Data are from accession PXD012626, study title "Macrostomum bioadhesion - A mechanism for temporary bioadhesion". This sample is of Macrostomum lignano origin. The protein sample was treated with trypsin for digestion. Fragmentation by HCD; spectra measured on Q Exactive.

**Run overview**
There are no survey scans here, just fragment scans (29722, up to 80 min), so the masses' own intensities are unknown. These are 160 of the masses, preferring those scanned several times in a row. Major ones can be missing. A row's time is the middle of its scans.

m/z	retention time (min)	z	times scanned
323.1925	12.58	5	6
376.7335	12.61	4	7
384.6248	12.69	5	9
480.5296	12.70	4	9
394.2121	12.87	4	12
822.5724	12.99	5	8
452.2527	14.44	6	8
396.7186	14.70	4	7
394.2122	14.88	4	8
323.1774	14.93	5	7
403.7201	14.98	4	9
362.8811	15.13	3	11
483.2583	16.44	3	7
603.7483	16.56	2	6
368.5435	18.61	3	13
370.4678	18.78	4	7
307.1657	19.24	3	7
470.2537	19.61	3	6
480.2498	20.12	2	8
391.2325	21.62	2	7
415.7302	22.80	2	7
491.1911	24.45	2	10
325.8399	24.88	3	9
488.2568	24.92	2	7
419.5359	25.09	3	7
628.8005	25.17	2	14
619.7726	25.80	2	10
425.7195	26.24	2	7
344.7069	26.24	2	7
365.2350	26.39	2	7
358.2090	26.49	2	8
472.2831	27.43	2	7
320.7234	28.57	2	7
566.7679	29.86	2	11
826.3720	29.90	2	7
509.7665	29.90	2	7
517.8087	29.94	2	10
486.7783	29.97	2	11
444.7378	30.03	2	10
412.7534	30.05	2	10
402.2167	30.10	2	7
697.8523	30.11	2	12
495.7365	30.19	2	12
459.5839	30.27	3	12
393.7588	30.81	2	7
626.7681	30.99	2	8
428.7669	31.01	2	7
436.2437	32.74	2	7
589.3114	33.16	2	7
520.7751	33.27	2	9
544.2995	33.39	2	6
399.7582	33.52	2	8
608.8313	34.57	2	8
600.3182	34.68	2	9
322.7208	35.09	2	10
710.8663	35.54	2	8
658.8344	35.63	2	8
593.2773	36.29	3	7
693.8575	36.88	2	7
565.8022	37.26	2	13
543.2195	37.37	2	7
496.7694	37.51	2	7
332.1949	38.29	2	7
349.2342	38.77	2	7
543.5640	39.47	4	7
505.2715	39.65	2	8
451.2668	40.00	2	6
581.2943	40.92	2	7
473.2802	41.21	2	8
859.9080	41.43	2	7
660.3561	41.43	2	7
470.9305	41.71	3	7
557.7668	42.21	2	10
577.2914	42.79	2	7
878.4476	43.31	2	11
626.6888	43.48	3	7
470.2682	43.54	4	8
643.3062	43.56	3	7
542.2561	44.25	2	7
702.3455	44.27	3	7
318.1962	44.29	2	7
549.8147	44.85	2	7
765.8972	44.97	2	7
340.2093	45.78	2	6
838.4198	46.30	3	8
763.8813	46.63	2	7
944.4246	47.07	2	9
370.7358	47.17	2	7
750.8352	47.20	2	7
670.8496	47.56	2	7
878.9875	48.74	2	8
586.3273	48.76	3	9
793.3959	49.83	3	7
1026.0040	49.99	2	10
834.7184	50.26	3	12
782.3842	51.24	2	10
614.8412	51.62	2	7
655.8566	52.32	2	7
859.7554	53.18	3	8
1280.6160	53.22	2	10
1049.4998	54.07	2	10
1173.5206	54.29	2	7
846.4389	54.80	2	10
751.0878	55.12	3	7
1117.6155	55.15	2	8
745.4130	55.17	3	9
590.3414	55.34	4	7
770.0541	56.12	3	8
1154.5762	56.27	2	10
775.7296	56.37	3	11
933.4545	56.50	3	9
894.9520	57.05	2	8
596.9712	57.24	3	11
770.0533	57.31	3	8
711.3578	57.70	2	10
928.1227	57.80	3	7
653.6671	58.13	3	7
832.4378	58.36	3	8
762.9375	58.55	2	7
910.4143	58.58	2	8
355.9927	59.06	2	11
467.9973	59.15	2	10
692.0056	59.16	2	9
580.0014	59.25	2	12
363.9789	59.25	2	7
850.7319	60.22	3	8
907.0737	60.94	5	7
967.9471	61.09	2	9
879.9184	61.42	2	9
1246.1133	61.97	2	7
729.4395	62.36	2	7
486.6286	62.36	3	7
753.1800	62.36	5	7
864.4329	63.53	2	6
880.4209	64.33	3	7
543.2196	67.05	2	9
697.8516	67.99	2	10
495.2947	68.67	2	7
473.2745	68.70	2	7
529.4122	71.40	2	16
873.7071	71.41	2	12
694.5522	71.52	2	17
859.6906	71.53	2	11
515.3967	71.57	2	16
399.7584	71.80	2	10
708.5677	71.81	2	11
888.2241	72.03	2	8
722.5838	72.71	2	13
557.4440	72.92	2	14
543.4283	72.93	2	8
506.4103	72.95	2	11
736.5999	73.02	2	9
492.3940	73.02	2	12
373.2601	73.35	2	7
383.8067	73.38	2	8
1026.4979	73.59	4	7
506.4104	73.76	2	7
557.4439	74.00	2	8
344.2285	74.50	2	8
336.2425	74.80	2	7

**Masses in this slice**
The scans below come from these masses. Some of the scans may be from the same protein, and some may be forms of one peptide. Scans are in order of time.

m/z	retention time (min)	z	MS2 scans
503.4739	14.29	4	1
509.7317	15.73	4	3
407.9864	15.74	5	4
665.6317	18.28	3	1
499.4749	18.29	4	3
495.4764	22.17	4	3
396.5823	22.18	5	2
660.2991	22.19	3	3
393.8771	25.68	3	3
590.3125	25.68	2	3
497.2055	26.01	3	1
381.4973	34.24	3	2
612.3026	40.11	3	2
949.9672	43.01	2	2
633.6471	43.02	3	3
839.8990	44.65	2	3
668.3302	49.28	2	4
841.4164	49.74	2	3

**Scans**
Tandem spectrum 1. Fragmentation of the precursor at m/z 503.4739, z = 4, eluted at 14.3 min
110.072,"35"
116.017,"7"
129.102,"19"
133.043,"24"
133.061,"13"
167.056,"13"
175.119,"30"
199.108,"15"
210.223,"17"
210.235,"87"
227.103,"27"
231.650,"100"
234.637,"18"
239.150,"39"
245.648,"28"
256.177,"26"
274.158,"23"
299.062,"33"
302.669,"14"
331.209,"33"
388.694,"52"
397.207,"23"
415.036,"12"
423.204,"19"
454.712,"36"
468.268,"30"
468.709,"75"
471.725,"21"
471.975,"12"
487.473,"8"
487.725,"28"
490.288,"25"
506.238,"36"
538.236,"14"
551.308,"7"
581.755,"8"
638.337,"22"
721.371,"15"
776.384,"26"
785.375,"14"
Peak annotations: 175.12 [y1 +R] | 331.21 [y3 +GV] | 468.27 [y4 +H] | 234.64 [y4^2] | 538.24 [y9^2] | 256.18 [b2 +VR] | 490.29 [b4 +PH] | 245.65 [b4^2] | 274.16 [b5^2 +G] | 302.67 [b6^2 +G] | 776.38 [b8 +GD] | 388.69 [b8^2] | 468.71 [b9^2 +C(+57.02)] | 581.76 [b11^2 +PE] | 551.31 [y5-64] | 638.34 [y6-64] | 785.38 [y7-64] | 506.24 [y9-64^2] | 239.15 [b2-17] | 487.47 [precursor-64^4] | 199.11 [PE-28 internal] | 227.10 [PE internal] | 110.07 [imm H] | 133.04 [imm C(cam)]
Interpretation: VRPHGGGDC(+57.02)PEM(+15.99)SM(+15.99)HGVR 99%
Source protein: VWFA domain-containing protein (BOX15_Mlig028212g1, A0A267GD50)

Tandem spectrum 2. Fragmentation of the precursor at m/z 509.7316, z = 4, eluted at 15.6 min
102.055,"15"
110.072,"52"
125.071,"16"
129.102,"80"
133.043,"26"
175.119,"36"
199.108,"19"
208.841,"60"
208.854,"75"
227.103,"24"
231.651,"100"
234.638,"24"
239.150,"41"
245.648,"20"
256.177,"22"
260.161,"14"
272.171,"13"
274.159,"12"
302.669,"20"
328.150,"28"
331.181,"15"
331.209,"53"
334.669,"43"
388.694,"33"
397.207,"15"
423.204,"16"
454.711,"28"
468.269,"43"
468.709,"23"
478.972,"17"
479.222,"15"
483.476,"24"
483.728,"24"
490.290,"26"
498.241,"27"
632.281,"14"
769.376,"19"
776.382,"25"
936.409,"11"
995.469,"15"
Peak annotations: no ion series assigned
Interpretation: unknown

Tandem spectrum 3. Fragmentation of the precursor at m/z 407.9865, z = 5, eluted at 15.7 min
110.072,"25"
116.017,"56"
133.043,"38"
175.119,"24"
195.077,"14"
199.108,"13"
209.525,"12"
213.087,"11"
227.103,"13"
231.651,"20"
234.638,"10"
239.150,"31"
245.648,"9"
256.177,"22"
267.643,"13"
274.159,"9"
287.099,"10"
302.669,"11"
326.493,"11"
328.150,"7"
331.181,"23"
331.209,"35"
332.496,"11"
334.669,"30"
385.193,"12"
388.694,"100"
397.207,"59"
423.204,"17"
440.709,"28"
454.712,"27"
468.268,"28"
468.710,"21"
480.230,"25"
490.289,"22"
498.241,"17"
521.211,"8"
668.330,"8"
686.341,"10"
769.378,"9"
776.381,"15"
Peak annotations: no ion series assigned
Interpretation: no reliable match

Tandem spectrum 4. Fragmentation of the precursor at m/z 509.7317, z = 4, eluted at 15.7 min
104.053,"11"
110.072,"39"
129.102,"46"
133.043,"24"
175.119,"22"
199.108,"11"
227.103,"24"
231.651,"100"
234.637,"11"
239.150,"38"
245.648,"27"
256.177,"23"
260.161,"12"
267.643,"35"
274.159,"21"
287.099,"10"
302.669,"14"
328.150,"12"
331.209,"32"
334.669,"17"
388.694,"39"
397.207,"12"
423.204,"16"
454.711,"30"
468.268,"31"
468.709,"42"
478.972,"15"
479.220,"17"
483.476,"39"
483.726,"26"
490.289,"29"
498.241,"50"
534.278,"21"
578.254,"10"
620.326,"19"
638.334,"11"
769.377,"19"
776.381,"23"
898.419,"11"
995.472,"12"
Peak annotations: no ion series assigned
Interpretation: no reliable match

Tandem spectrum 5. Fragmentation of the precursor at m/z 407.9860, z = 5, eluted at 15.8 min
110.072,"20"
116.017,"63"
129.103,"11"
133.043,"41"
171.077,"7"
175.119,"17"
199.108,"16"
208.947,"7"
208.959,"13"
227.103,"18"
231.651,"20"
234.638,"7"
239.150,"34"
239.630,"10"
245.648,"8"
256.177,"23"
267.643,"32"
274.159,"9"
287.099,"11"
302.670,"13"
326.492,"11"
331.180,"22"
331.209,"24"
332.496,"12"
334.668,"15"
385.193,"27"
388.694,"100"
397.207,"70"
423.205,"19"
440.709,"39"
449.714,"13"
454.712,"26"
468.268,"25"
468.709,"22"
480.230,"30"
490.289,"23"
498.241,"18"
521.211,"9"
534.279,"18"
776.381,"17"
Peak annotations: no ion series assigned
Interpretation: not identified

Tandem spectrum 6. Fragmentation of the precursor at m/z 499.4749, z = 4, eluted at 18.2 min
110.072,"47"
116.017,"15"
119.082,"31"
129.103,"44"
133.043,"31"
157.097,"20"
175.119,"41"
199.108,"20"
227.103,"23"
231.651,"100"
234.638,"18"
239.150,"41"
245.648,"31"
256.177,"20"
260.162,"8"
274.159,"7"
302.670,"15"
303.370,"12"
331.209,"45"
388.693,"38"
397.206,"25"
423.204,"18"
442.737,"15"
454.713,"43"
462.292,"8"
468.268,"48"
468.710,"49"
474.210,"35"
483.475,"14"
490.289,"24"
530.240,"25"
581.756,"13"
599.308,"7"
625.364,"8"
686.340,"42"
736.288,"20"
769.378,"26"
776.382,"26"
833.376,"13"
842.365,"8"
Compared with scan 1, this peptide measures about 16.00 Da lighter. Recurring here: scan 1's b8, b8^2, b9^2, b11^2, y1, y3, y4 and y4^2. Moved by the same mass, divided by the ion's charge: that scan's y9^2 to 530.24.
Peak annotations: 175.12 [y1 +R] | 331.21 [y3 +GV] | 468.27 [y4 +H] | 234.64 [y4^2] | 599.31 [y5 +M] | 686.34 [y6 +S] | 833.38 [y7 +M(+15.99)] | 530.24 [y9^2 +PE] | 256.18 [b2 +VR] | 490.29 [b4 +PH] | 245.65 [b4^2] | 274.16 [b5^2 +G] | 302.67 [b6^2 +G] | 776.38 [b8 +GD] | 388.69 [b8^2] | 468.71 [b9^2 +C(+57.02)] | 581.76 [b11^2 +PE] | 769.38 [y7-64] | 239.15 [b2-17] | 462.29 [a4] | 483.48 [precursor-64^4] | 129.10 [GV-28 internal] | 157.10 [GV internal] | 199.11 [PE-28 internal] | 227.10 [PE internal] | 110.07 [imm H] | 133.04 [imm C(cam)]
Interpretation: VRPHGGGDC(+57.02)PEM(+15.99)SMHGVR 99%
Source protein: VWFA domain-containing protein (BOX15_Mlig028212g1, A0A267GD50)

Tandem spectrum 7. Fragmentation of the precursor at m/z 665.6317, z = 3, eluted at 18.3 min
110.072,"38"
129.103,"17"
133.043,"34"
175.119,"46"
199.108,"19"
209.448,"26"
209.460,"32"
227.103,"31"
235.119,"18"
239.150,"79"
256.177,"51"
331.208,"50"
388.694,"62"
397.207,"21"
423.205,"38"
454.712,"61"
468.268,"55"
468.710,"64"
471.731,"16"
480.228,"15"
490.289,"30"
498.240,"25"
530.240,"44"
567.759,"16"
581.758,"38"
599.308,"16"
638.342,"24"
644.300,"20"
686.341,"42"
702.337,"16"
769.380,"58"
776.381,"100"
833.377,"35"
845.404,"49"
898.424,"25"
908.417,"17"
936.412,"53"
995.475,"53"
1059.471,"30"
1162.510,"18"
The same neutral mass as scan 6, in a different charge state and at about the same time. Recurring here: that scan's b11^2, y1, y3, y4, y5, y6, y7 and y9^2.
Peak annotations: 175.12 [y1 +R] | 331.21 [y3 +GV] | 468.27 [y4 +H] | 599.31 [y5 +M] | 686.34 [y6 +S] | 833.38 [y7 +M(+15.99)] | 1059.47 [y9 +PE] | 530.24 [y9^2] | 256.18 [b2 +VR] | 490.29 [b4 +PH] | 776.38 [b8] | 388.69 [b8^2] | 936.41 [b9 +C(+57.02)] | 468.71 [b9^2] | 1162.51 [b11 +PE] | 581.76 [b11^2] | 769.38 [y7-64] | 898.42 [y8-64] | 995.48 [y9-64] | 498.24 [y9-64^2] | 239.15 [b2-17] | 908.42 [a9] | 644.30 [precursor-64^3] | 199.11 [PE-28 internal] | 227.10 [PE internal] | 235.12 [PH internal] | 110.07 [imm H] | 133.04 [imm C(cam)]
Interpretation: VRPHGGGDC(+57.02)PEM(+15.99)SMHGVR 80%; VRPHGGGDC(+57.02)PEMSM(+15.99)HGVR 15%
Localization is not certain.
Source protein: VWFA domain-containing protein (BOX15_Mlig028212g1, A0A267GD50)

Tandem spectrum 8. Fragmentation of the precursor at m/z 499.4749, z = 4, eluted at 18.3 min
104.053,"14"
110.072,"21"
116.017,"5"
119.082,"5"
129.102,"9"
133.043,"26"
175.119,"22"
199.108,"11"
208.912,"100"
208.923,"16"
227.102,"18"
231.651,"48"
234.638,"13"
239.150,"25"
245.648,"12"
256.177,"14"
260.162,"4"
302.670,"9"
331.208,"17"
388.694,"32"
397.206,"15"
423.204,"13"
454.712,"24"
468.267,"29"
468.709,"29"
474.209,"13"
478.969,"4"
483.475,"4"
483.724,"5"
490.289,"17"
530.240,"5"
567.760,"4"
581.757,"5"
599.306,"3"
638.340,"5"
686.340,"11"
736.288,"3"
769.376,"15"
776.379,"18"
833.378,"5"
The same precursor as scan 6 and at about the same time. The peaks in common include that scan's y1, y3, y4, y4^2, y5, y6, y7 and y9^2.
Peak annotations: 175.12 [y1 +R] | 331.21 [y3 +GV] | 468.27 [y4 +H] | 234.64 [y4^2] | 599.31 [y5 +M] | 686.34 [y6 +S] | 833.38 [y7 +M(+15.99)] | 530.24 [y9^2 +PE] | 256.18 [b2 +VR] | 490.29 [b4 +PH] | 245.65 [b4^2] | 302.67 [b6^2 +GG] | 776.38 [b8 +GD] | 388.69 [b8^2] | 468.71 [b9^2 +C(+57.02)] | 581.76 [b11^2 +PE] | 769.38 [y7-64] | 239.15 [b2-17] | 483.48 [precursor-64^4] | 199.11 [PE-28 internal] | 227.10 [PE internal] | 104.05 [imm M] | 110.07 [imm H] | 133.04 [imm C(cam)] | 483.72 [precursor-64^4 13C]
Interpretation: VRPHGGGDC(+57.02)PEM(+15.99)SMHGVR 99%
Source protein: VWFA domain-containing protein (BOX15_Mlig028212g1, A0A267GD50)

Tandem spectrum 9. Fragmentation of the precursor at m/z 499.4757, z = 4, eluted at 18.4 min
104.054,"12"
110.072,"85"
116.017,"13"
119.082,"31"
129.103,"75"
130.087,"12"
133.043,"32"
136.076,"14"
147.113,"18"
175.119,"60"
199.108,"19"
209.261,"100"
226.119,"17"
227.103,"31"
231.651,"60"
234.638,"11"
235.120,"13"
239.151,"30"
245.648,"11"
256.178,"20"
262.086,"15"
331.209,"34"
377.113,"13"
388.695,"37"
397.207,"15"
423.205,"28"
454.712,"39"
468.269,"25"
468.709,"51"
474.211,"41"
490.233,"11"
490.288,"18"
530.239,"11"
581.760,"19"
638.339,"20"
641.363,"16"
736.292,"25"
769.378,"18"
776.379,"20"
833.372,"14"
The same precursor as scan 6 and at about the same time. A modification may sit on another residue here, which would move the fragments between the two sites. Shared peaks include that scan's b9^2, b11^2, y1, y3, y4, y4^2, y7 and y9^2.
Peak annotations: 175.12 [y1 +R] | 331.21 [y3 +GV] | 468.27 [y4 +H] | 234.64 [y4^2] | 833.37 [y7 +MSM(+15.99)] | 530.24 [y9^2 +PE] | 256.18 [b2 +VR] | 490.29 [b4 +PH] | 245.65 [b4^2] | 776.38 [b8] | 388.70 [b8^2] | 468.71 [b9^2 +C(+57.02)] | 581.76 [b11^2 +PE] | 638.34 [y6-64] | 769.38 [y7-64] | 239.15 [b2-17] | 199.11 [PE-28 internal] | 227.10 [PE internal] | 235.12 [PH internal] | 104.05 [imm M] | 110.07 [imm H] | 133.04 [imm C(cam)]
Interpretation: VRPHGGGDC(+57.02)PEMSM(+15.99)HGVR 55%; VRPHGGGDC(+57.02)PEM(+15.99)SMHGVR 35%
Localization is not certain.
Source protein: VWFA domain-containing protein (BOX15_Mlig028212g1, A0A267GD50)

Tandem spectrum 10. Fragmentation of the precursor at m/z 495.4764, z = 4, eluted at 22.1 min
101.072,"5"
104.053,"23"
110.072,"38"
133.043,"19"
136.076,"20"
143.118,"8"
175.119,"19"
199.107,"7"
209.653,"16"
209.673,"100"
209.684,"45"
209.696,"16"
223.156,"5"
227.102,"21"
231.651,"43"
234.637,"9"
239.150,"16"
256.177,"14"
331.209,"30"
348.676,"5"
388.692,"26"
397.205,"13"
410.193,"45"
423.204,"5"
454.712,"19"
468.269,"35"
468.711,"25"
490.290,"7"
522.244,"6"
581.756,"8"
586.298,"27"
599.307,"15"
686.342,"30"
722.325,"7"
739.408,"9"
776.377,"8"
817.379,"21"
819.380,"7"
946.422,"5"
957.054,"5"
Relative to scan 6, the neutral mass is about 15.99 Da lighter. Shared peaks include scan 6's b9^2, b11^2, y1, y3, y4, y4^2, y5 and y6. Moved by the same mass, divided by the ion's charge: scan 6's y7 to 817.38, y9^2 to 522.24.
Peak annotations: 175.12 [y1 +R] | 331.21 [y3 +GV] | 468.27 [y4 +H] | 234.64 [y4^2] | 599.31 [y5 +M] | 686.34 [y6 +S] | 817.38 [y7 +M] | 946.42 [y8 +E] | 522.24 [y9^2 +P] | 256.18 [b2 +VR] | 490.29 [b4 +PH] | 776.38 [b8] | 388.69 [b8^2] | 468.71 [b9^2 +C(+57.02)] | 581.76 [b11^2 +PE] | 239.15 [b2-17] | 199.11 [PE-28 internal] | 227.10 [PE internal] | 104.05 [imm M] | 110.07 [imm H] | 133.04 [imm C(cam)]
Interpretation: VRPHGGGDC(+57.02)PEMSMHGVR 99%
Source protein: VWFA domain-containing protein (BOX15_Mlig028212g1, A0A267GD50)

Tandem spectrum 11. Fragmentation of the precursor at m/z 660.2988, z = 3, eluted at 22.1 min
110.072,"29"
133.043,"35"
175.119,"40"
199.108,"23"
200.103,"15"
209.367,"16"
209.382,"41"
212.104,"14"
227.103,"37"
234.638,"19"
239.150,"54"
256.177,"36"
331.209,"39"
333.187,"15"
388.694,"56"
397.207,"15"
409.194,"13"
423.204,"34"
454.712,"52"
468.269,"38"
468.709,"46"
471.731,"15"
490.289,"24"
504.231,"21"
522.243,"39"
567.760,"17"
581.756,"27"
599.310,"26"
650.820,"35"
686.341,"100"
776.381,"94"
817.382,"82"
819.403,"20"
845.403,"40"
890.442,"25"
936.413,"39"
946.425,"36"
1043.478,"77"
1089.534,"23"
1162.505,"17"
Same neutral mass as scan 10, at another charge and at about the same time. Shared peaks include scan 10's y3, y4, y4^2, y5, y6, y7, y8 and y9^2.
Peak annotations: 175.12 [y1 +R] | 331.21 [y3 +GV] | 468.27 [y4 +H] | 234.64 [y4^2] | 599.31 [y5 +M] | 686.34 [y6 +S] | 817.38 [y7 +M] | 409.19 [y7^2] | 946.43 [y8 +E] | 1043.48 [y9 +P] | 522.24 [y9^2] | 256.18 [b2 +VR] | 490.29 [b4 +PH] | 776.38 [b8] | 388.69 [b8^2] | 936.41 [b9 +C(+57.02)] | 468.71 [b9^2] | 1162.51 [b11 +PE] | 581.76 [b11^2] | 239.15 [b2-17] | 199.11 [PE-28 internal] | 227.10 [PE internal] | 110.07 [imm H] | 133.04 [imm C(cam)]
Interpretation: VRPHGGGDC(+57.02)PEMSMHGVR 99%
Source protein: VWFA domain-containing protein (BOX15_Mlig028212g1, A0A267GD50)

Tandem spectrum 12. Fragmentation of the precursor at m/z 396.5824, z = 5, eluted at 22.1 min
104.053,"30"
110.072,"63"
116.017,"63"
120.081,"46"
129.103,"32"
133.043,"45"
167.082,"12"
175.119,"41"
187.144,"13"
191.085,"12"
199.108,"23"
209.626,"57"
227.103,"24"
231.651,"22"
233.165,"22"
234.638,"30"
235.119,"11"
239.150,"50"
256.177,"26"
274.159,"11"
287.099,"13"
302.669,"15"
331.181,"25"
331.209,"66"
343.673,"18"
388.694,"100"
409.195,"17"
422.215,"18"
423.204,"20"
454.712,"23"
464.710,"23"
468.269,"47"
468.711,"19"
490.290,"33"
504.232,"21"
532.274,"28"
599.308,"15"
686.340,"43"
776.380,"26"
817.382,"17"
Same neutral mass as scan 10, in a different charge state and at about the same time. Shared peaks include scan 10's b9^2, y1, y3, y4, y4^2, y5, y6 and y7.
Peak annotations: 175.12 [y1 +R] | 331.21 [y3 +GV] | 468.27 [y4 +H] | 234.64 [y4^2] | 599.31 [y5 +M] | 686.34 [y6 +S] | 343.67 [y6^2] | 817.38 [y7 +M] | 409.20 [y7^2] | 256.18 [b2 +VR] | 490.29 [b4 +PH] | 274.16 [b5^2 +G] | 302.67 [b6^2 +G] | 331.18 [b7^2 +G] | 776.38 [b8 +D] | 388.69 [b8^2] | 468.71 [b9^2 +C(+57.02)] | 464.71 [y8-18^2] | 239.15 [b2-17] | 199.11 [PE-28 internal] | 227.10 [PE internal] | 235.12 [PH internal] | 287.10 [GGGD internal] | 104.05 [imm M] | 110.07 [imm H] | 133.04 [imm C(cam)]
Interpretation: VRPHGGGDC(+57.02)PEMSMHGVR 99%
Source protein: VWFA domain-containing protein (BOX15_Mlig028212g1, A0A267GD50)

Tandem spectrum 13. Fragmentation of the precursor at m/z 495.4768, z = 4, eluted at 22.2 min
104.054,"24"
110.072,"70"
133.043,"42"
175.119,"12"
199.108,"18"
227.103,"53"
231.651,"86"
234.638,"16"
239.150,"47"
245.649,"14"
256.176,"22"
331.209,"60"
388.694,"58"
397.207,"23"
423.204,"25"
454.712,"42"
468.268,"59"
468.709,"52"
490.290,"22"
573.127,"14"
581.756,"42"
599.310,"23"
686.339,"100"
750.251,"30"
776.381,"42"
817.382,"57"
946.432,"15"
The same precursor as scan 10 and at about the same time. The peaks in common include that scan's y1, y3, y4, y4^2, y5, y6, y7 and y8.
Peak annotations: 175.12 [y1 +R] | 331.21 [y3 +GV] | 468.27 [y4 +H] | 234.64 [y4^2] | 599.31 [y5 +M] | 686.34 [y6 +S] | 817.38 [y7 +M] | 946.43 [y8 +E] | 256.18 [b2 +VR] | 490.29 [b4 +PH] | 245.65 [b4^2] | 776.38 [b8] | 388.69 [b8^2] | 468.71 [b9^2 +C(+57.02)] | 581.76 [b11^2 +PE] | 239.15 [b2-17] | 199.11 [PE-28 internal] | 227.10 [PE internal] | 104.05 [imm M] | 110.07 [imm H] | 133.04 [imm C(cam)]
Interpretation: VRPHGGGDC(+57.02)PEMSMHGVR 99%
Source protein: VWFA domain-containing protein (BOX15_Mlig028212g1, A0A267GD50)

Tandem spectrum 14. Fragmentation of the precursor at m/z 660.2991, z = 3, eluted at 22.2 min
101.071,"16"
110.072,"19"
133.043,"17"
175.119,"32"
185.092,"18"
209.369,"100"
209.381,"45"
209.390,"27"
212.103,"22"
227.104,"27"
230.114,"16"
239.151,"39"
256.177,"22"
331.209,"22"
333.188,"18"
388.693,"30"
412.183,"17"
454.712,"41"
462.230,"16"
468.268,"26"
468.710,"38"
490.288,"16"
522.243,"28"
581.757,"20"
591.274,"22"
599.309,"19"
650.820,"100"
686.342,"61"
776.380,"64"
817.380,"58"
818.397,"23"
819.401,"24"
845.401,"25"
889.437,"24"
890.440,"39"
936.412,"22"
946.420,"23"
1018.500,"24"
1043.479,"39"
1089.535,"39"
Same neutral mass as scan 12, at another charge and at about the same time. Recurring here: that scan's b8^2, b9^2, y1, y3, y4, y5, y6 and y7.
Peak annotations: 175.12 [y1 +R] | 331.21 [y3 +GV] | 468.27 [y4 +H] | 599.31 [y5 +M] | 686.34 [y6 +S] | 817.38 [y7 +M] | 946.42 [y8 +E] | 1043.48 [y9 +P] | 522.24 [y9^2] | 256.18 [b2 +VR] | 490.29 [b4 +PH] | 776.38 [b8] | 388.69 [b8^2] | 936.41 [b9 +C(+57.02)] | 468.71 [b9^2] | 581.76 [b11^2 +PE] | 239.15 [b2-17] | 227.10 [PE internal] | 110.07 [imm H] | 133.04 [imm C(cam)]
Interpretation: VRPHGGGDC(+57.02)PEMSMHGVR 99%
Source protein: VWFA domain-containing protein (BOX15_Mlig028212g1, A0A267GD50)

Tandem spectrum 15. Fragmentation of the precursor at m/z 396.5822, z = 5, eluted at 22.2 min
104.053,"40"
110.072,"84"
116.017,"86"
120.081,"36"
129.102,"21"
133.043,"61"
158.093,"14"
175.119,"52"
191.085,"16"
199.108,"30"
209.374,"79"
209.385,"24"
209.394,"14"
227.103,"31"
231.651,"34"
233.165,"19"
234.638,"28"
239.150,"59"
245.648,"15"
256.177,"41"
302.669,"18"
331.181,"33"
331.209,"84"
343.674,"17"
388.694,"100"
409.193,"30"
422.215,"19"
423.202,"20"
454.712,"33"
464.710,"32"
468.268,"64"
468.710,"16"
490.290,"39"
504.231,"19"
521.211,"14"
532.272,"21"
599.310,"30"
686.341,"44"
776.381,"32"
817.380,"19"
The same neutral mass as scan 11, at another charge and at about the same time. Recurring here: scan 11's y1, y3, y4, y4^2, y5, y6, y7 and y7^2.
Peak annotations: 175.12 [y1 +R] | 331.21 [y3 +GV] | 468.27 [y4 +H] | 234.64 [y4^2] | 599.31 [y5 +M] | 686.34 [y6 +S] | 343.67 [y6^2] | 817.38 [y7 +M] | 409.19 [y7^2] | 256.18 [b2 +VR] | 490.29 [b4 +PH] | 245.65 [b4^2] | 302.67 [b6^2 +GG] | 331.18 [b7^2 +G] | 776.38 [b8 +D] | 388.69 [b8^2] | 468.71 [b9^2 +C(+57.02)] | 158.09 [y1-17] | 464.71 [y8-18^2] | 239.15 [b2-17] | 120.08 [b2-17^2] | 199.11 [PE-28 internal] | 227.10 [PE internal] | 521.21 [PHGGGD internal] | 104.05 [imm M] | 110.07 [imm H] | 133.04 [imm C(cam)]
Interpretation: VRPHGGGDC(+57.02)PEMSMHGVR 99%
Source protein: VWFA domain-containing protein (BOX15_Mlig028212g1, A0A267GD50)

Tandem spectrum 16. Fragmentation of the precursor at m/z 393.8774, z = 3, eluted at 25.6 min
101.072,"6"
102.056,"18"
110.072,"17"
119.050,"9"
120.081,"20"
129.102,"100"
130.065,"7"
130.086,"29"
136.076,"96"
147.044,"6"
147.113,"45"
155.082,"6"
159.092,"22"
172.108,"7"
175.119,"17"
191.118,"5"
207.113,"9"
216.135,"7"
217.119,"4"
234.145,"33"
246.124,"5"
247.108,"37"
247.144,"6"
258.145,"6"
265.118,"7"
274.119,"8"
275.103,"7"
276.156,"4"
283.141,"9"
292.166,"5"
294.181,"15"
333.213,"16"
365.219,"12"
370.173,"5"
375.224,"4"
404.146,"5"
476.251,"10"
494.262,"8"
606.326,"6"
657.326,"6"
Peak annotations: 147.11 [y1 +K] | 234.15 [y2 +S] | 333.21 [y3 +V] | 606.33 [y5 +SW] | 292.17 [b2 +YK] | 129.10 [y1-18] | 130.09 [y1-17] | 216.14 [y2-18] | 217.12 [y2-17] | 155.08 [PG internal] | 246.12 [SW-28 internal] | 274.12 [SW internal] | 283.14 [PGQ internal] | 370.17 [PGQS internal] | 101.07 [imm Q] | 136.08 [imm Y] | 159.09 [imm W]
Interpretation: YKPGQSWVSK 99%
Source protein: VWFA domain-containing protein (BOX15_Mlig028212g1, A0A267GD50)

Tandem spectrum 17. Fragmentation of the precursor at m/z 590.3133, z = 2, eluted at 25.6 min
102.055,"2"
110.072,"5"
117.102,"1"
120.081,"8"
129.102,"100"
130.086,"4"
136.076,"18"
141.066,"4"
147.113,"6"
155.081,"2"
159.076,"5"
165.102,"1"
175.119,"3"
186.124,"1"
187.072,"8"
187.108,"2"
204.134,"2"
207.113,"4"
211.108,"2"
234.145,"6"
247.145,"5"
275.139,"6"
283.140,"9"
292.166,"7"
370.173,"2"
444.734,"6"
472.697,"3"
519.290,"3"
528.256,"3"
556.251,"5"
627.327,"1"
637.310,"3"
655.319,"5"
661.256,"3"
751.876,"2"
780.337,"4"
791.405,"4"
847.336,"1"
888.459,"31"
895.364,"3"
The same neutral mass as scan 16, at another charge and at about the same time. Recurring here: scan 16's b2, y1 and y2.
Peak annotations: 147.11 [y1 +K] | 234.15 [y2 +S] | 519.29 [y4 +WV] | 791.41 [y7 +GQS] | 888.46 [y8 +P] | 444.73 [y8^2] | 292.17 [b2 +YK] | 129.10 [y1-18] | 130.09 [y1-17] | 275.14 [b2-17] | 283.14 [PGQ internal] | 370.17 [PGQS internal] | 556.25 [PGQSW internal] | 655.32 [PGQSWV internal] | 136.08 [imm Y]
Interpretation: YKPGQSWVSK 99%
Source protein: VWFA domain-containing protein (BOX15_Mlig028212g1, A0A267GD50)

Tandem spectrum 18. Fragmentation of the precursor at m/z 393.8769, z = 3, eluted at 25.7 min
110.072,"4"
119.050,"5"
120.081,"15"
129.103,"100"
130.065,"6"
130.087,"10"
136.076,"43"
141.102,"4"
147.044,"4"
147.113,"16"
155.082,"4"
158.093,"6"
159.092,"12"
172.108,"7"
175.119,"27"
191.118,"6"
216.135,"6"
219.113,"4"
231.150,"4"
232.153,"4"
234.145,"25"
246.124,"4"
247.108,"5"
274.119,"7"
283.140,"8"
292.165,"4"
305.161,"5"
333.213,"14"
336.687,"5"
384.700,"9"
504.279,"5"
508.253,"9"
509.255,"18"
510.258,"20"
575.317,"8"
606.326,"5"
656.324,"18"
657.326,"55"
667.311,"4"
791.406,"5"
The same precursor as scan 16 and at about the same time. Shared peaks include scan 16's b2, y1, y2, y3 and y5.
Peak annotations: 147.11 [y1 +K] | 234.15 [y2 +S] | 333.21 [y3 +V] | 606.33 [y5 +SW] | 791.41 [y7 +GQ] | 292.17 [b2 +YK] | 129.10 [y1-18] | 130.09 [y1-17] | 216.14 [y2-18] | 508.25 [b9-18^2] | 283.14 [PGQ internal] | 136.08 [imm Y] | 159.09 [imm W]
Interpretation: YKPGQSWVSK 99%
Source protein: VWFA domain-containing protein (BOX15_Mlig028212g1, A0A267GD50)

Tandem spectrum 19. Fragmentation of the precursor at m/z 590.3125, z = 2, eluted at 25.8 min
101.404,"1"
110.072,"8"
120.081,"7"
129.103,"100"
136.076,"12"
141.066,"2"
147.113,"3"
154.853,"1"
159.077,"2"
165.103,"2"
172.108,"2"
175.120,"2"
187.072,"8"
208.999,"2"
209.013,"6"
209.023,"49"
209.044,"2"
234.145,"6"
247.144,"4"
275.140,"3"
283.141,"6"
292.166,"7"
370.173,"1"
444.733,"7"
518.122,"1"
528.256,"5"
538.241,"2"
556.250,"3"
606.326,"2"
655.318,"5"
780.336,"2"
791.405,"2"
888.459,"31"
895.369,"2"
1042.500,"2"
The same neutral mass as scan 16, at another charge and at about the same time. Recurring here: that scan's b2, y1, y2 and y5.
Peak annotations: 147.11 [y1 +K] | 234.15 [y2 +S] | 606.33 [y5 +SWV] | 791.41 [y7 +GQ] | 888.46 [y8 +P] | 444.73 [y8^2] | 292.17 [b2 +YK] | 129.10 [y1-18] | 275.14 [b2-17] | 283.14 [PGQ internal] | 370.17 [PGQS internal] | 556.25 [PGQSW internal] | 655.32 [PGQSWV internal] | 136.08 [imm Y]
Interpretation: YKPGQSWVSK 99%
Source protein: VWFA domain-containing protein (BOX15_Mlig028212g1, A0A267GD50)

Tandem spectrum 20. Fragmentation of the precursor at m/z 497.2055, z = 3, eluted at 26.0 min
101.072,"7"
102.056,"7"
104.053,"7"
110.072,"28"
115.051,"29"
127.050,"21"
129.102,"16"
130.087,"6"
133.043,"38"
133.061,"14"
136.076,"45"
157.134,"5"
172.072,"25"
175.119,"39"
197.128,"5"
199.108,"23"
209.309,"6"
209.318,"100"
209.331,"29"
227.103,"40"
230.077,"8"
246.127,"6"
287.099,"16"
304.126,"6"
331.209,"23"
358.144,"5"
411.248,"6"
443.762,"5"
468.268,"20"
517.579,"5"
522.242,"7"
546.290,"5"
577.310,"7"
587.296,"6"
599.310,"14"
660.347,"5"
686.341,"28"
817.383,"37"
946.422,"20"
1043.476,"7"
Against scan 11, the neutral mass is about 489.28 Da lighter. The peaks in common include that scan's y3, y4, y5, y6, y7, y8, y9 and y9^2. Moved by the same mass: that scan's b8 to 287.10 (b3 here).
Peak annotations: 175.12 [y1 +R] | 331.21 [y3 +GV] | 468.27 [y4 +H] | 599.31 [y5 +M] | 686.34 [y6 +S] | 817.38 [y7 +M] | 946.42 [y8 +E] | 1043.48 [y9 +P] | 522.24 [y9^2] | 115.05 [b1 +(+57.02)-G] | 172.07 [b2 +G] | 287.10 [b3 +D] | 199.11 [PE-28 internal] | 227.10 [PE internal] | 358.14 [PEM internal] | 102.06 [imm E] | 104.05 [imm M] | 110.07 [imm H] | 133.04 [imm C(cam)]
Interpretation: (+57.02)-GGDC(+57.02)PEMSMHGVR 80%
Source protein: VWFA domain-containing protein (BOX15_Mlig028212g1, A0A267GD50), if the peptide is right

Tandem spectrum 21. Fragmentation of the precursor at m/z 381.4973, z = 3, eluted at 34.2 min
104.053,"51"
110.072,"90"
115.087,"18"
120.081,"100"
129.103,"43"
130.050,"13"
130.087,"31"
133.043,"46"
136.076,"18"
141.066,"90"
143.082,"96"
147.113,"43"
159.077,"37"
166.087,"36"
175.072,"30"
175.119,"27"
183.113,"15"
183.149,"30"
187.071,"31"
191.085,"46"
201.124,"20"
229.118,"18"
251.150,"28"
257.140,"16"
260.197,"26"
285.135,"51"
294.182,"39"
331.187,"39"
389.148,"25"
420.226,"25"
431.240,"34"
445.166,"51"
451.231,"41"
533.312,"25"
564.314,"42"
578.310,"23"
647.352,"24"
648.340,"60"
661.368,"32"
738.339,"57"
Peak annotations: 147.11 [y1 +K] | 294.18 [y2 +F] | 431.24 [y3 +H] | 578.31 [y4 +F] | 738.34 [y5 +C(+57.02)] | 187.07 [b2 +AD] | 129.10 [y1-18] | 130.09 [y1-17] | 159.08 [a2] | 445.17 [C(+57.02)FH internal] | 104.05 [imm M] | 110.07 [imm H] | 120.08 [imm F] | 133.04 [imm C(cam)]
Interpretation: ADSMC(+57.02)FHFK 99%
Source protein: VWFA domain-containing protein (BOX15_Mlig028212g1, A0A267GD50)

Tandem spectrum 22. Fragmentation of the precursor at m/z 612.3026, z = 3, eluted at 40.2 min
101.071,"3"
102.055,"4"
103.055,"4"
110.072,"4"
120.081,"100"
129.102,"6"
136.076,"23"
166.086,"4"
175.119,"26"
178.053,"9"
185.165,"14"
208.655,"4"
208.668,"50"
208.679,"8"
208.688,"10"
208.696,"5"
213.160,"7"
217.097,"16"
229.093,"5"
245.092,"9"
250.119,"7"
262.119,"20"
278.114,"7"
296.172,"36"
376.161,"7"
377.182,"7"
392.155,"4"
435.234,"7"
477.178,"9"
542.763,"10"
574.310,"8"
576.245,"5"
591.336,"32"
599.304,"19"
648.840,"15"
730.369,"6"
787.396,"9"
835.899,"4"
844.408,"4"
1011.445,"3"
Peak annotations: 175.12 [y1 +R] | 591.34 [y4 +PYR] | 296.17 [y4^2] | 542.76 [y9^2] | 599.30 [y10^2 +L] | 648.84 [y11^2 +V] | 730.37 [y12^2 +Y] | 787.40 [y13^2 +N] | 844.41 [y14^2 +N] | 262.12 [b2 +FN] | 376.16 [b3 +N] | 574.31 [y4-17] | 835.90 [y14-17^2] | 245.09 [b2-17] | 185.17 [VL-28 internal] | 213.16 [VL internal] | 229.09 [NN internal] | 250.12 [NY-28 internal] | 278.11 [NY internal] | 377.18 [NYV internal] | 392.16 [NNY internal] | 120.08 [imm F] | 136.08 [imm Y]
Interpretation: FNNYVLGTYGDPYRR 99%
Source protein: VWFA domain-containing protein (BOX15_Mlig028212g1, A0A267GD50)

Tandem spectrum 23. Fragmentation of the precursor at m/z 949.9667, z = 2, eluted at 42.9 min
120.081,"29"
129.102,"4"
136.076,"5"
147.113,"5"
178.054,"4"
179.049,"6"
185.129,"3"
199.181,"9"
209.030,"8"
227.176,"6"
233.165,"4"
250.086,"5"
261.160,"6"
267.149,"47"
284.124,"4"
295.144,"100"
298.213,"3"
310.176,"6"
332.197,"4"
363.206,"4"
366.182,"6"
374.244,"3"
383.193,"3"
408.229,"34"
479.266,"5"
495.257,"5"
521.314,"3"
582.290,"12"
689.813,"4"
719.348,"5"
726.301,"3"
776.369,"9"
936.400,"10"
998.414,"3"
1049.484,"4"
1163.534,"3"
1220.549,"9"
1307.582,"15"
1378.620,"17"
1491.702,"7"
Peak annotations: 147.11 [y1 +K] | 310.18 [y2 +Y] | 495.26 [y5 +GGA] | 582.29 [y6 +S] | 719.35 [y7 +H] | 776.37 [y8 +G] | 936.40 [y9 +C(+57.02)] | 1049.48 [y10 +L] | 1163.53 [y11 +N] | 1220.55 [y12 +G] | 1307.58 [y13 +S] | 1378.62 [y14 +A] | 689.81 [y14^2] | 1491.70 [y15 +I] | 295.14 [b2 +FF] | 408.23 [b3 +I] | 521.31 [b4 +I] | 129.10 [y1-18] | 267.15 [a2] | 185.13 [IA internal] | 199.18 [II-28 internal] | 227.18 [II internal] | 233.17 [FI-28 internal] | 261.16 [FI internal] | 298.21 [IIA internal] | 374.24 [FII internal] | 120.08 [imm F] | 136.08 [imm Y]
Interpretation: FFIIASGNLC(+57.02)GHSGGAYK 99%
Source protein: VWFA domain-containing protein (BOX15_Mlig028212g1, A0A267GD50)

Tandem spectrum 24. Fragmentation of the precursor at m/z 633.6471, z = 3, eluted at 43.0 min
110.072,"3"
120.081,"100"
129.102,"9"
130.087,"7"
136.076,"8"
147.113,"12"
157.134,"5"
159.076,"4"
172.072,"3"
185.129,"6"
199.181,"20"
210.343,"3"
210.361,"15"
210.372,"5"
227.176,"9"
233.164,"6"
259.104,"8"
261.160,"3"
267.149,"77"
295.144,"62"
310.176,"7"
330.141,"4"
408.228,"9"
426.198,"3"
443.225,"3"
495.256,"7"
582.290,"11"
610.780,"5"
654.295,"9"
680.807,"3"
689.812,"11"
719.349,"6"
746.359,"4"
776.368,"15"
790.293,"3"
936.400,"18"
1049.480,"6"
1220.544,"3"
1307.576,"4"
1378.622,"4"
Same neutral mass as scan 23, at another charge and at about the same time. Recurring here: that scan's y7, y8, y9, y10, y12, y13, y14 and y14^2.
Peak annotations: 147.11 [y1 +K] | 310.18 [y2 +Y] | 495.26 [y5 +GGA] | 582.29 [y6 +S] | 719.35 [y7 +H] | 776.37 [y8 +G] | 936.40 [y9 +C(+57.02)] | 1049.48 [y10 +L] | 1220.54 [y12 +GN] | 610.78 [y12^2] | 1307.58 [y13 +S] | 654.30 [y13^2] | 1378.62 [y14 +A] | 689.81 [y14^2] | 746.36 [y15^2 +I] | 295.14 [b2 +FF] | 408.23 [b3 +I] | 129.10 [y1-18] | 130.09 [y1-17] | 680.81 [y14-18^2] | 267.15 [a2] | 157.13 [IA-28 internal] | 159.08 [AS internal] | 172.07 [GN internal] | 185.13 [IA internal] | 199.18 [II-28 internal] | 227.18 [II internal] | 233.16 [FI-28 internal] | 259.10 [SGN internal] | 261.16 [FI internal] | 330.14 [ASGN internal] | 110.07 [imm H] | 120.08 [imm F] | 136.08 [imm Y]
Interpretation: FFIIASGNLC(+57.02)GHSGGAYK 99%
Source protein: VWFA domain-containing protein (BOX15_Mlig028212g1, A0A267GD50)

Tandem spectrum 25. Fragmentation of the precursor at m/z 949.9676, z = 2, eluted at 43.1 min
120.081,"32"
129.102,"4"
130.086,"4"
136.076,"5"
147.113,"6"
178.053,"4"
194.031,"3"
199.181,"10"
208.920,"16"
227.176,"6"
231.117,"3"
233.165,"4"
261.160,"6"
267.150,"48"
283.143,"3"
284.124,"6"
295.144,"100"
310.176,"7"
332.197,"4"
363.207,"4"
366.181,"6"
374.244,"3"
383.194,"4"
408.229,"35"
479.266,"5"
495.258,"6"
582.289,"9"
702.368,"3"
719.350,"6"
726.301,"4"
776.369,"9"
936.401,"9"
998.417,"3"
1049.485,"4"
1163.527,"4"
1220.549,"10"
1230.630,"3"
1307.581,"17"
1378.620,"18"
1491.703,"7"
Same neutral mass as scan 24, at another charge and at about the same time. Recurring here: that scan's y6, y7, y8, y9, y10, y12, y13 and y14.
Peak annotations: 147.11 [y1 +K] | 310.18 [y2 +Y] | 495.26 [y5 +GGA] | 582.29 [y6 +S] | 719.35 [y7 +H] | 776.37 [y8 +G] | 936.40 [y9 +C(+57.02)] | 1049.49 [y10 +L] | 1163.53 [y11 +N] | 1220.55 [y12 +G] | 1307.58 [y13 +S] | 1378.62 [y14 +A] | 1491.70 [y15 +I] | 295.14 [b2 +FF] | 408.23 [b3 +I] | 129.10 [y1-18] | 130.09 [y1-17] | 267.15 [a2] | 199.18 [II-28 internal] | 227.18 [II internal] | 233.17 [FI-28 internal] | 261.16 [FI internal] | 374.24 [FII internal] | 120.08 [imm F] | 136.08 [imm Y]
Interpretation: FFIIASGNLC(+57.02)GHSGGAYK 99%
Source protein: VWFA domain-containing protein (BOX15_Mlig028212g1, A0A267GD50)

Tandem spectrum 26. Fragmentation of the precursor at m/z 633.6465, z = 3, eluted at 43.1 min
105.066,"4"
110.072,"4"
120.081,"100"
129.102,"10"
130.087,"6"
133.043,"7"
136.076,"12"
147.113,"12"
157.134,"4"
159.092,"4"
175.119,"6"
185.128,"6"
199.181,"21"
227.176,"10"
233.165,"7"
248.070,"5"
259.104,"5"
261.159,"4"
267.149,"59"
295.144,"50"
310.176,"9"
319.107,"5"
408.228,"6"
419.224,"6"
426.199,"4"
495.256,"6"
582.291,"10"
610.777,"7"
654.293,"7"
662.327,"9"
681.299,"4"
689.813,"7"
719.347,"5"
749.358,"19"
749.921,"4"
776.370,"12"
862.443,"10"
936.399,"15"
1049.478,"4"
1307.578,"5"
The same neutral mass as scan 23, in a different charge state and at about the same time. Recurring here: scan 23's y5, y6, y7, y8, y9, y10, y13 and y14^2.
Peak annotations: 147.11 [y1 +K] | 310.18 [y2 +Y] | 495.26 [y5 +GGA] | 582.29 [y6 +S] | 719.35 [y7 +H] | 776.37 [y8 +G] | 936.40 [y9 +C(+57.02)] | 1049.48 [y10 +L] | 610.78 [y12^2 +GN] | 1307.58 [y13 +S] | 654.29 [y13^2] | 689.81 [y14^2 +A] | 295.14 [b2 +FF] | 408.23 [b3 +I] | 129.10 [y1-18] | 130.09 [y1-17] | 681.30 [y14-17^2] | 267.15 [a2] | 157.13 [IA-28 internal] | 185.13 [IA internal] | 199.18 [II-28 internal] | 227.18 [II internal] | 233.17 [FI-28 internal] | 259.10 [SGN internal] | 261.16 [FI internal] | 110.07 [imm H] | 120.08 [imm F] | 133.04 [imm C(cam)] | 136.08 [imm Y]
Interpretation: FFIIASGNLC(+57.02)GHSGGAYK 99%
Source protein: VWFA domain-containing protein (BOX15_Mlig028212g1, A0A267GD50)

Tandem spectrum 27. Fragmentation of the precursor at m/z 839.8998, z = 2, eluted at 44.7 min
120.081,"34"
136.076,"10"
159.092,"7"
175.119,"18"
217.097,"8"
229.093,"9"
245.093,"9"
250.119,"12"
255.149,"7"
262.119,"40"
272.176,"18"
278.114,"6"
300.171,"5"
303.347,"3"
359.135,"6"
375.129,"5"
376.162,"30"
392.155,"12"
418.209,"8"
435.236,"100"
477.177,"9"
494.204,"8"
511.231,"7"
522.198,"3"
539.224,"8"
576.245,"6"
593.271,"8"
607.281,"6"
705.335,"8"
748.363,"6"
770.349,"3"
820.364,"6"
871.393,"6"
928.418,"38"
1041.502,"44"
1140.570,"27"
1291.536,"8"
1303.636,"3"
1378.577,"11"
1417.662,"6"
Relative to scan 22, the neutral mass is about 156.10 Da lighter. Shared peaks include that scan's b2, b3 and y1. Shifted by that mass: scan 22's y4 to 435.24 (y3 here).
Peak annotations: 175.12 [y1 +R] | 435.24 [y3 +PY] | 607.28 [y5 +GD] | 770.35 [y6 +Y] | 871.39 [y7 +T] | 928.42 [y8 +G] | 1041.50 [y9 +L] | 1140.57 [y10 +V] | 1303.64 [y11 +Y] | 262.12 [b2 +FN] | 376.16 [b3 +N] | 539.22 [b4 +Y] | 418.21 [y3-17] | 245.09 [b2-17] | 359.14 [b3-17] | 522.20 [b4-17] | 511.23 [a4] | 229.09 [NN internal] | 250.12 [NY-28 internal] | 278.11 [NY internal] | 392.16 [NNY internal] | 120.08 [imm F] | 136.08 [imm Y]
Interpretation: FNNYVLGTYGDPYR 99%
Source protein: VWFA domain-containing protein (BOX15_Mlig028212g1, A0A267GD50)

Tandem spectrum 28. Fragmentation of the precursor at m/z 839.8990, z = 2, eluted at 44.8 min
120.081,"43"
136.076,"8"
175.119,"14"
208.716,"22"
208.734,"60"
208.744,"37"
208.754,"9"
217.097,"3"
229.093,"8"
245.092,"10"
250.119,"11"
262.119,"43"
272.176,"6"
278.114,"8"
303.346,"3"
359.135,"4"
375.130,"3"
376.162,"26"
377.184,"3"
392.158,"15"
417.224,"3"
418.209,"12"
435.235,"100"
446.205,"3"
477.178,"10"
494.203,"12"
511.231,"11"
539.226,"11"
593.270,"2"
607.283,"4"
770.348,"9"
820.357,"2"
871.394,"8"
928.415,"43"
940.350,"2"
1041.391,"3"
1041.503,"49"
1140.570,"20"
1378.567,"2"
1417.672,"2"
Same precursor as scan 27 and at about the same time. The peaks in common include that scan's y1, y3, y5, y6, y7, y8, y9 and y10.
Peak annotations: 175.12 [y1 +R] | 435.24 [y3 +PY] | 607.28 [y5 +GD] | 770.35 [y6 +Y] | 871.39 [y7 +T] | 928.42 [y8 +G] | 1041.50 [y9 +L] | 1140.57 [y10 +V] | 1417.67 [y12 +NY] | 262.12 [b2 +FN] | 376.16 [b3 +N] | 539.23 [b4 +Y] | 417.22 [y3-18] | 418.21 [y3-17] | 245.09 [b2-17] | 359.14 [b3-17] | 511.23 [a4] | 229.09 [NN internal] | 250.12 [NY-28 internal] | 278.11 [NY internal] | 377.18 [NYV internal] | 392.16 [NNY internal] | 120.08 [imm F] | 136.08 [imm Y]
Interpretation: FNNYVLGTYGDPYR 99%
Source protein: VWFA domain-containing protein (BOX15_Mlig028212g1, A0A267GD50)

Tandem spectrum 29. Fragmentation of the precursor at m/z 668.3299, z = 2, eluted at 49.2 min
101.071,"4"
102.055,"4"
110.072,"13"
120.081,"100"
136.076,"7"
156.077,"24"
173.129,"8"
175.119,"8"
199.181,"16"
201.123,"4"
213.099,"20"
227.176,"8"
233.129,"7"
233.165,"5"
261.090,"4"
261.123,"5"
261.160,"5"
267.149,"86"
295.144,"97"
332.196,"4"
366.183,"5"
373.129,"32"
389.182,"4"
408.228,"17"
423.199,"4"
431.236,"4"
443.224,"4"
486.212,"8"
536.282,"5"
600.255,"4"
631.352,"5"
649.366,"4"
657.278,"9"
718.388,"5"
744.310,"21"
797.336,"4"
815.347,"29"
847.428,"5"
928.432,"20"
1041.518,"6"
Relative to scan 26, the neutral mass is about 563.27 Da lighter. Shared peaks include that scan's b2 and b3. Moved by the same mass: that scan's y7 to 156.08 (y1 here), y8 to 213.10 (y2 here), y9 to 373.13 (y3 here), y10 to 486.21 (y4 here), y13 to 744.31 (y7 here).
Peak annotations: 156.08 [y1 +H] | 213.10 [y2 +G] | 373.13 [y3 +C(+57.02)] | 486.21 [y4 +L] | 600.26 [y5 +N] | 657.28 [y6 +G] | 744.31 [y7 +S] | 815.35 [y8 +A] | 928.43 [y9 +I] | 1041.52 [y10 +I] | 295.14 [b2 +FF] | 408.23 [b3 +I] | 797.34 [y8-18] | 718.39 [b7-18] | 267.15 [a2] | 199.18 [II-28 internal] | 227.18 [II internal] | 233.17 [FI-28 internal] | 261.16 [FI internal] | 110.07 [imm H] | 120.08 [imm F]
Interpretation: FFIIASGNLC(+57.02)GH 99%
Source protein: VWFA domain-containing protein (BOX15_Mlig028212g1, A0A267GD50)

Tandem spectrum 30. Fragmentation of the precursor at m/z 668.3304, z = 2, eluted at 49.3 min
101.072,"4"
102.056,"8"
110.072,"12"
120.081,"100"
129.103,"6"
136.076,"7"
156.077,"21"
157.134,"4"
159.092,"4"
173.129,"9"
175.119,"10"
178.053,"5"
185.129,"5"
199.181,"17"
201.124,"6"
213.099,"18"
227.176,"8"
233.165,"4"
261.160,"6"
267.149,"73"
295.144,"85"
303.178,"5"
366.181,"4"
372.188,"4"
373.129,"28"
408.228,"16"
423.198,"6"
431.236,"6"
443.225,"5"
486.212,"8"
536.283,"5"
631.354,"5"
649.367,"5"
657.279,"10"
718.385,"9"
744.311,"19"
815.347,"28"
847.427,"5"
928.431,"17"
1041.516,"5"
Same precursor as scan 29 and at about the same time. Recurring here: that scan's y2, y3, y4, y6, y7, y8, y9 and y10.
Peak annotations: 156.08 [y1 +H] | 213.10 [y2 +G] | 373.13 [y3 +C(+57.02)] | 486.21 [y4 +L] | 657.28 [y6 +GN] | 744.31 [y7 +S] | 815.35 [y8 +A] | 928.43 [y9 +I] | 1041.52 [y10 +I] | 295.14 [b2 +FF] | 408.23 [b3 +I] | 267.15 [a2] | 157.13 [IA-28 internal] | 185.13 [IA internal] | 199.18 [II-28 internal] | 227.18 [II internal] | 233.17 [FI-28 internal] | 261.16 [FI internal] | 372.19 [SGNL internal] | 110.07 [imm H] | 120.08 [imm F]
Interpretation: FFIIASGNLC(+57.02)GH 99%
Source protein: VWFA domain-containing protein (BOX15_Mlig028212g1, A0A267GD50)

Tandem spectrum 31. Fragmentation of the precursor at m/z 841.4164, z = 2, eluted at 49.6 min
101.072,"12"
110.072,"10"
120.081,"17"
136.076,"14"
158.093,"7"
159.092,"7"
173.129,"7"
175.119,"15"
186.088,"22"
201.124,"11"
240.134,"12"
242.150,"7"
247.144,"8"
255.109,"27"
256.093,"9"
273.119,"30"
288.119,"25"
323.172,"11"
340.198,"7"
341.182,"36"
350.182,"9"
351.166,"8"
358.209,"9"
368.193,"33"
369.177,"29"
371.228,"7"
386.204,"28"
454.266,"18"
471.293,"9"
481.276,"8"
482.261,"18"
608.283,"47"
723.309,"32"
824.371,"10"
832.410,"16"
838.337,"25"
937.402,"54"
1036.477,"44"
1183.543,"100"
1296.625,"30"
Peak annotations: 175.12 [y1 +R] | 608.28 [y6] | 723.31 [y7 +D] | 838.34 [y8 +D] | 937.40 [y9 +V] | 1036.48 [y10 +V] | 1183.54 [y11 +F] | 1296.63 [y12 +I] | 186.09 [b2 +QG] | 273.12 [b3 +S] | 386.20 [b4 +L] | 255.11 [b3-18] | 256.09 [b3-17] | 368.19 [b4-18] | 369.18 [b4-17] | 481.28 [b5-18] | 482.26 [b5-17] | 101.07 [a1] | 158.09 [a2] | 358.21 [a4] | 832.41 [precursor-18^2] | 173.13 [SL-28 internal] | 201.12 [SL internal] | 247.14 [FV internal] | 371.23 [GSLI internal] | 120.08 [imm F]
Interpretation: QGSLIFVVDDTGSMGR 99%
Source protein: VWFA domain-containing protein (BOX15_Mlig028212g1, A0A267GD50)

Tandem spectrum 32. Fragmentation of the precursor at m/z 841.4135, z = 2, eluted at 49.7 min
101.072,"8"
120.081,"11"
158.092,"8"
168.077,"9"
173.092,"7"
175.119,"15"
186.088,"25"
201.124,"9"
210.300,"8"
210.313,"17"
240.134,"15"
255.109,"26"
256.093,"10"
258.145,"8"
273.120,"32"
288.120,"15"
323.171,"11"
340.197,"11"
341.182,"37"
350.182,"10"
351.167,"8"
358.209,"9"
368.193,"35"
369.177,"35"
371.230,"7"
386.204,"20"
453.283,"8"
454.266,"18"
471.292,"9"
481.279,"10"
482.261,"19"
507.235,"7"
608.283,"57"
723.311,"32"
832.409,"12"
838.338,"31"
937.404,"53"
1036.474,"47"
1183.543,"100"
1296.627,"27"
The same precursor as scan 31 and at about the same time. Shared peaks include that scan's y1, y6, y7, y8, y9, y10, y11 and y12.
Peak annotations: 175.12 [y1 +R] | 507.24 [y5] | 608.28 [y6 +T] | 723.31 [y7 +D] | 838.34 [y8 +D] | 937.40 [y9 +V] | 1036.47 [y10 +V] | 1183.54 [y11 +F] | 1296.63 [y12 +I] | 186.09 [b2 +QG] | 273.12 [b3 +S] | 386.20 [b4 +L] | 168.08 [b2-18] | 255.11 [b3-18] | 256.09 [b3-17] | 368.19 [b4-18] | 369.18 [b4-17] | 481.28 [b5-18] | 482.26 [b5-17] | 101.07 [a1] | 158.09 [a2] | 358.21 [a4] | 832.41 [precursor-18^2] | 201.12 [SL internal] | 240.13 [GSL-18 internal] | 258.15 [GSL internal] | 371.23 [GSLI internal] | 120.08 [imm F]
Interpretation: QGSLIFVVDDTGSMGR 99%
Source protein: VWFA domain-containing protein (BOX15_Mlig028212g1, A0A267GD50)

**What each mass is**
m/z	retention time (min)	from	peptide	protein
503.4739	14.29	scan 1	VRPHGGGDC(+57.02)PEM(+15.99)SM(+15.99)HGVR	VWFA domain-containing protein (A0A267GD50)
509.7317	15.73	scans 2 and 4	not assigned	-
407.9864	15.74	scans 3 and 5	not assigned	-
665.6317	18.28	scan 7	VRPHGGGDC(+57.02)PEM(+15.99)SMHGVR (site uncertain)	VWFA domain-containing protein (A0A267GD50)
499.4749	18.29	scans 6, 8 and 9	VRPHGGGDC(+57.02)PEM(+15.99)SMHGVR	VWFA domain-containing protein (A0A267GD50)
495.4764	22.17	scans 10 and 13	VRPHGGGDC(+57.02)PEMSMHGVR	VWFA domain-containing protein (A0A267GD50)
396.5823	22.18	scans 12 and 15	VRPHGGGDC(+57.02)PEMSMHGVR	VWFA domain-containing protein (A0A267GD50)
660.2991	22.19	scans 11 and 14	VRPHGGGDC(+57.02)PEMSMHGVR	VWFA domain-containing protein (A0A267GD50)
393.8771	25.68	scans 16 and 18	YKPGQSWVSK	VWFA domain-containing protein (A0A267GD50)
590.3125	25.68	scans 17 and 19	YKPGQSWVSK	VWFA domain-containing protein (A0A267GD50)
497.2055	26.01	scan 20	(+57.02)-GGDC(+57.02)PEMSMHGVR (uncertain)	VWFA domain-containing protein (A0A267GD50), if the peptide is right
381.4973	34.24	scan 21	ADSMC(+57.02)FHFK	VWFA domain-containing protein (A0A267GD50)
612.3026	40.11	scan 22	FNNYVLGTYGDPYRR	VWFA domain-containing protein (A0A267GD50)
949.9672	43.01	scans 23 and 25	FFIIASGNLC(+57.02)GHSGGAYK	VWFA domain-containing protein (A0A267GD50)
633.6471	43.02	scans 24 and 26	FFIIASGNLC(+57.02)GHSGGAYK	VWFA domain-containing protein (A0A267GD50)
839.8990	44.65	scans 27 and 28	FNNYVLGTYGDPYR	VWFA domain-containing protein (A0A267GD50)
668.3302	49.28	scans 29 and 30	FFIIASGNLC(+57.02)GH	VWFA domain-containing protein (A0A267GD50)
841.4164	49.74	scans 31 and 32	QGSLIFVVDDTGSMGR	VWFA domain-containing protein (A0A267GD50)

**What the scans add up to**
- Scans 1, 6, 7, 8, 9, 10, 11, 12, 13, 14, 15, 16, 17, 18, 19, 21, 22, 23, 24, 25, 26, 27, 28, 29, 30, 31 and 32: 8 peptides of VWFA domain-containing protein (BOX15_Mlig028212g1, A0A267GD50). These scans cover residues 559-574, 593-607, 1141-1158, 1198-1215 and 1604-1622 of its 1691 residues. Scan 20 may belong here too.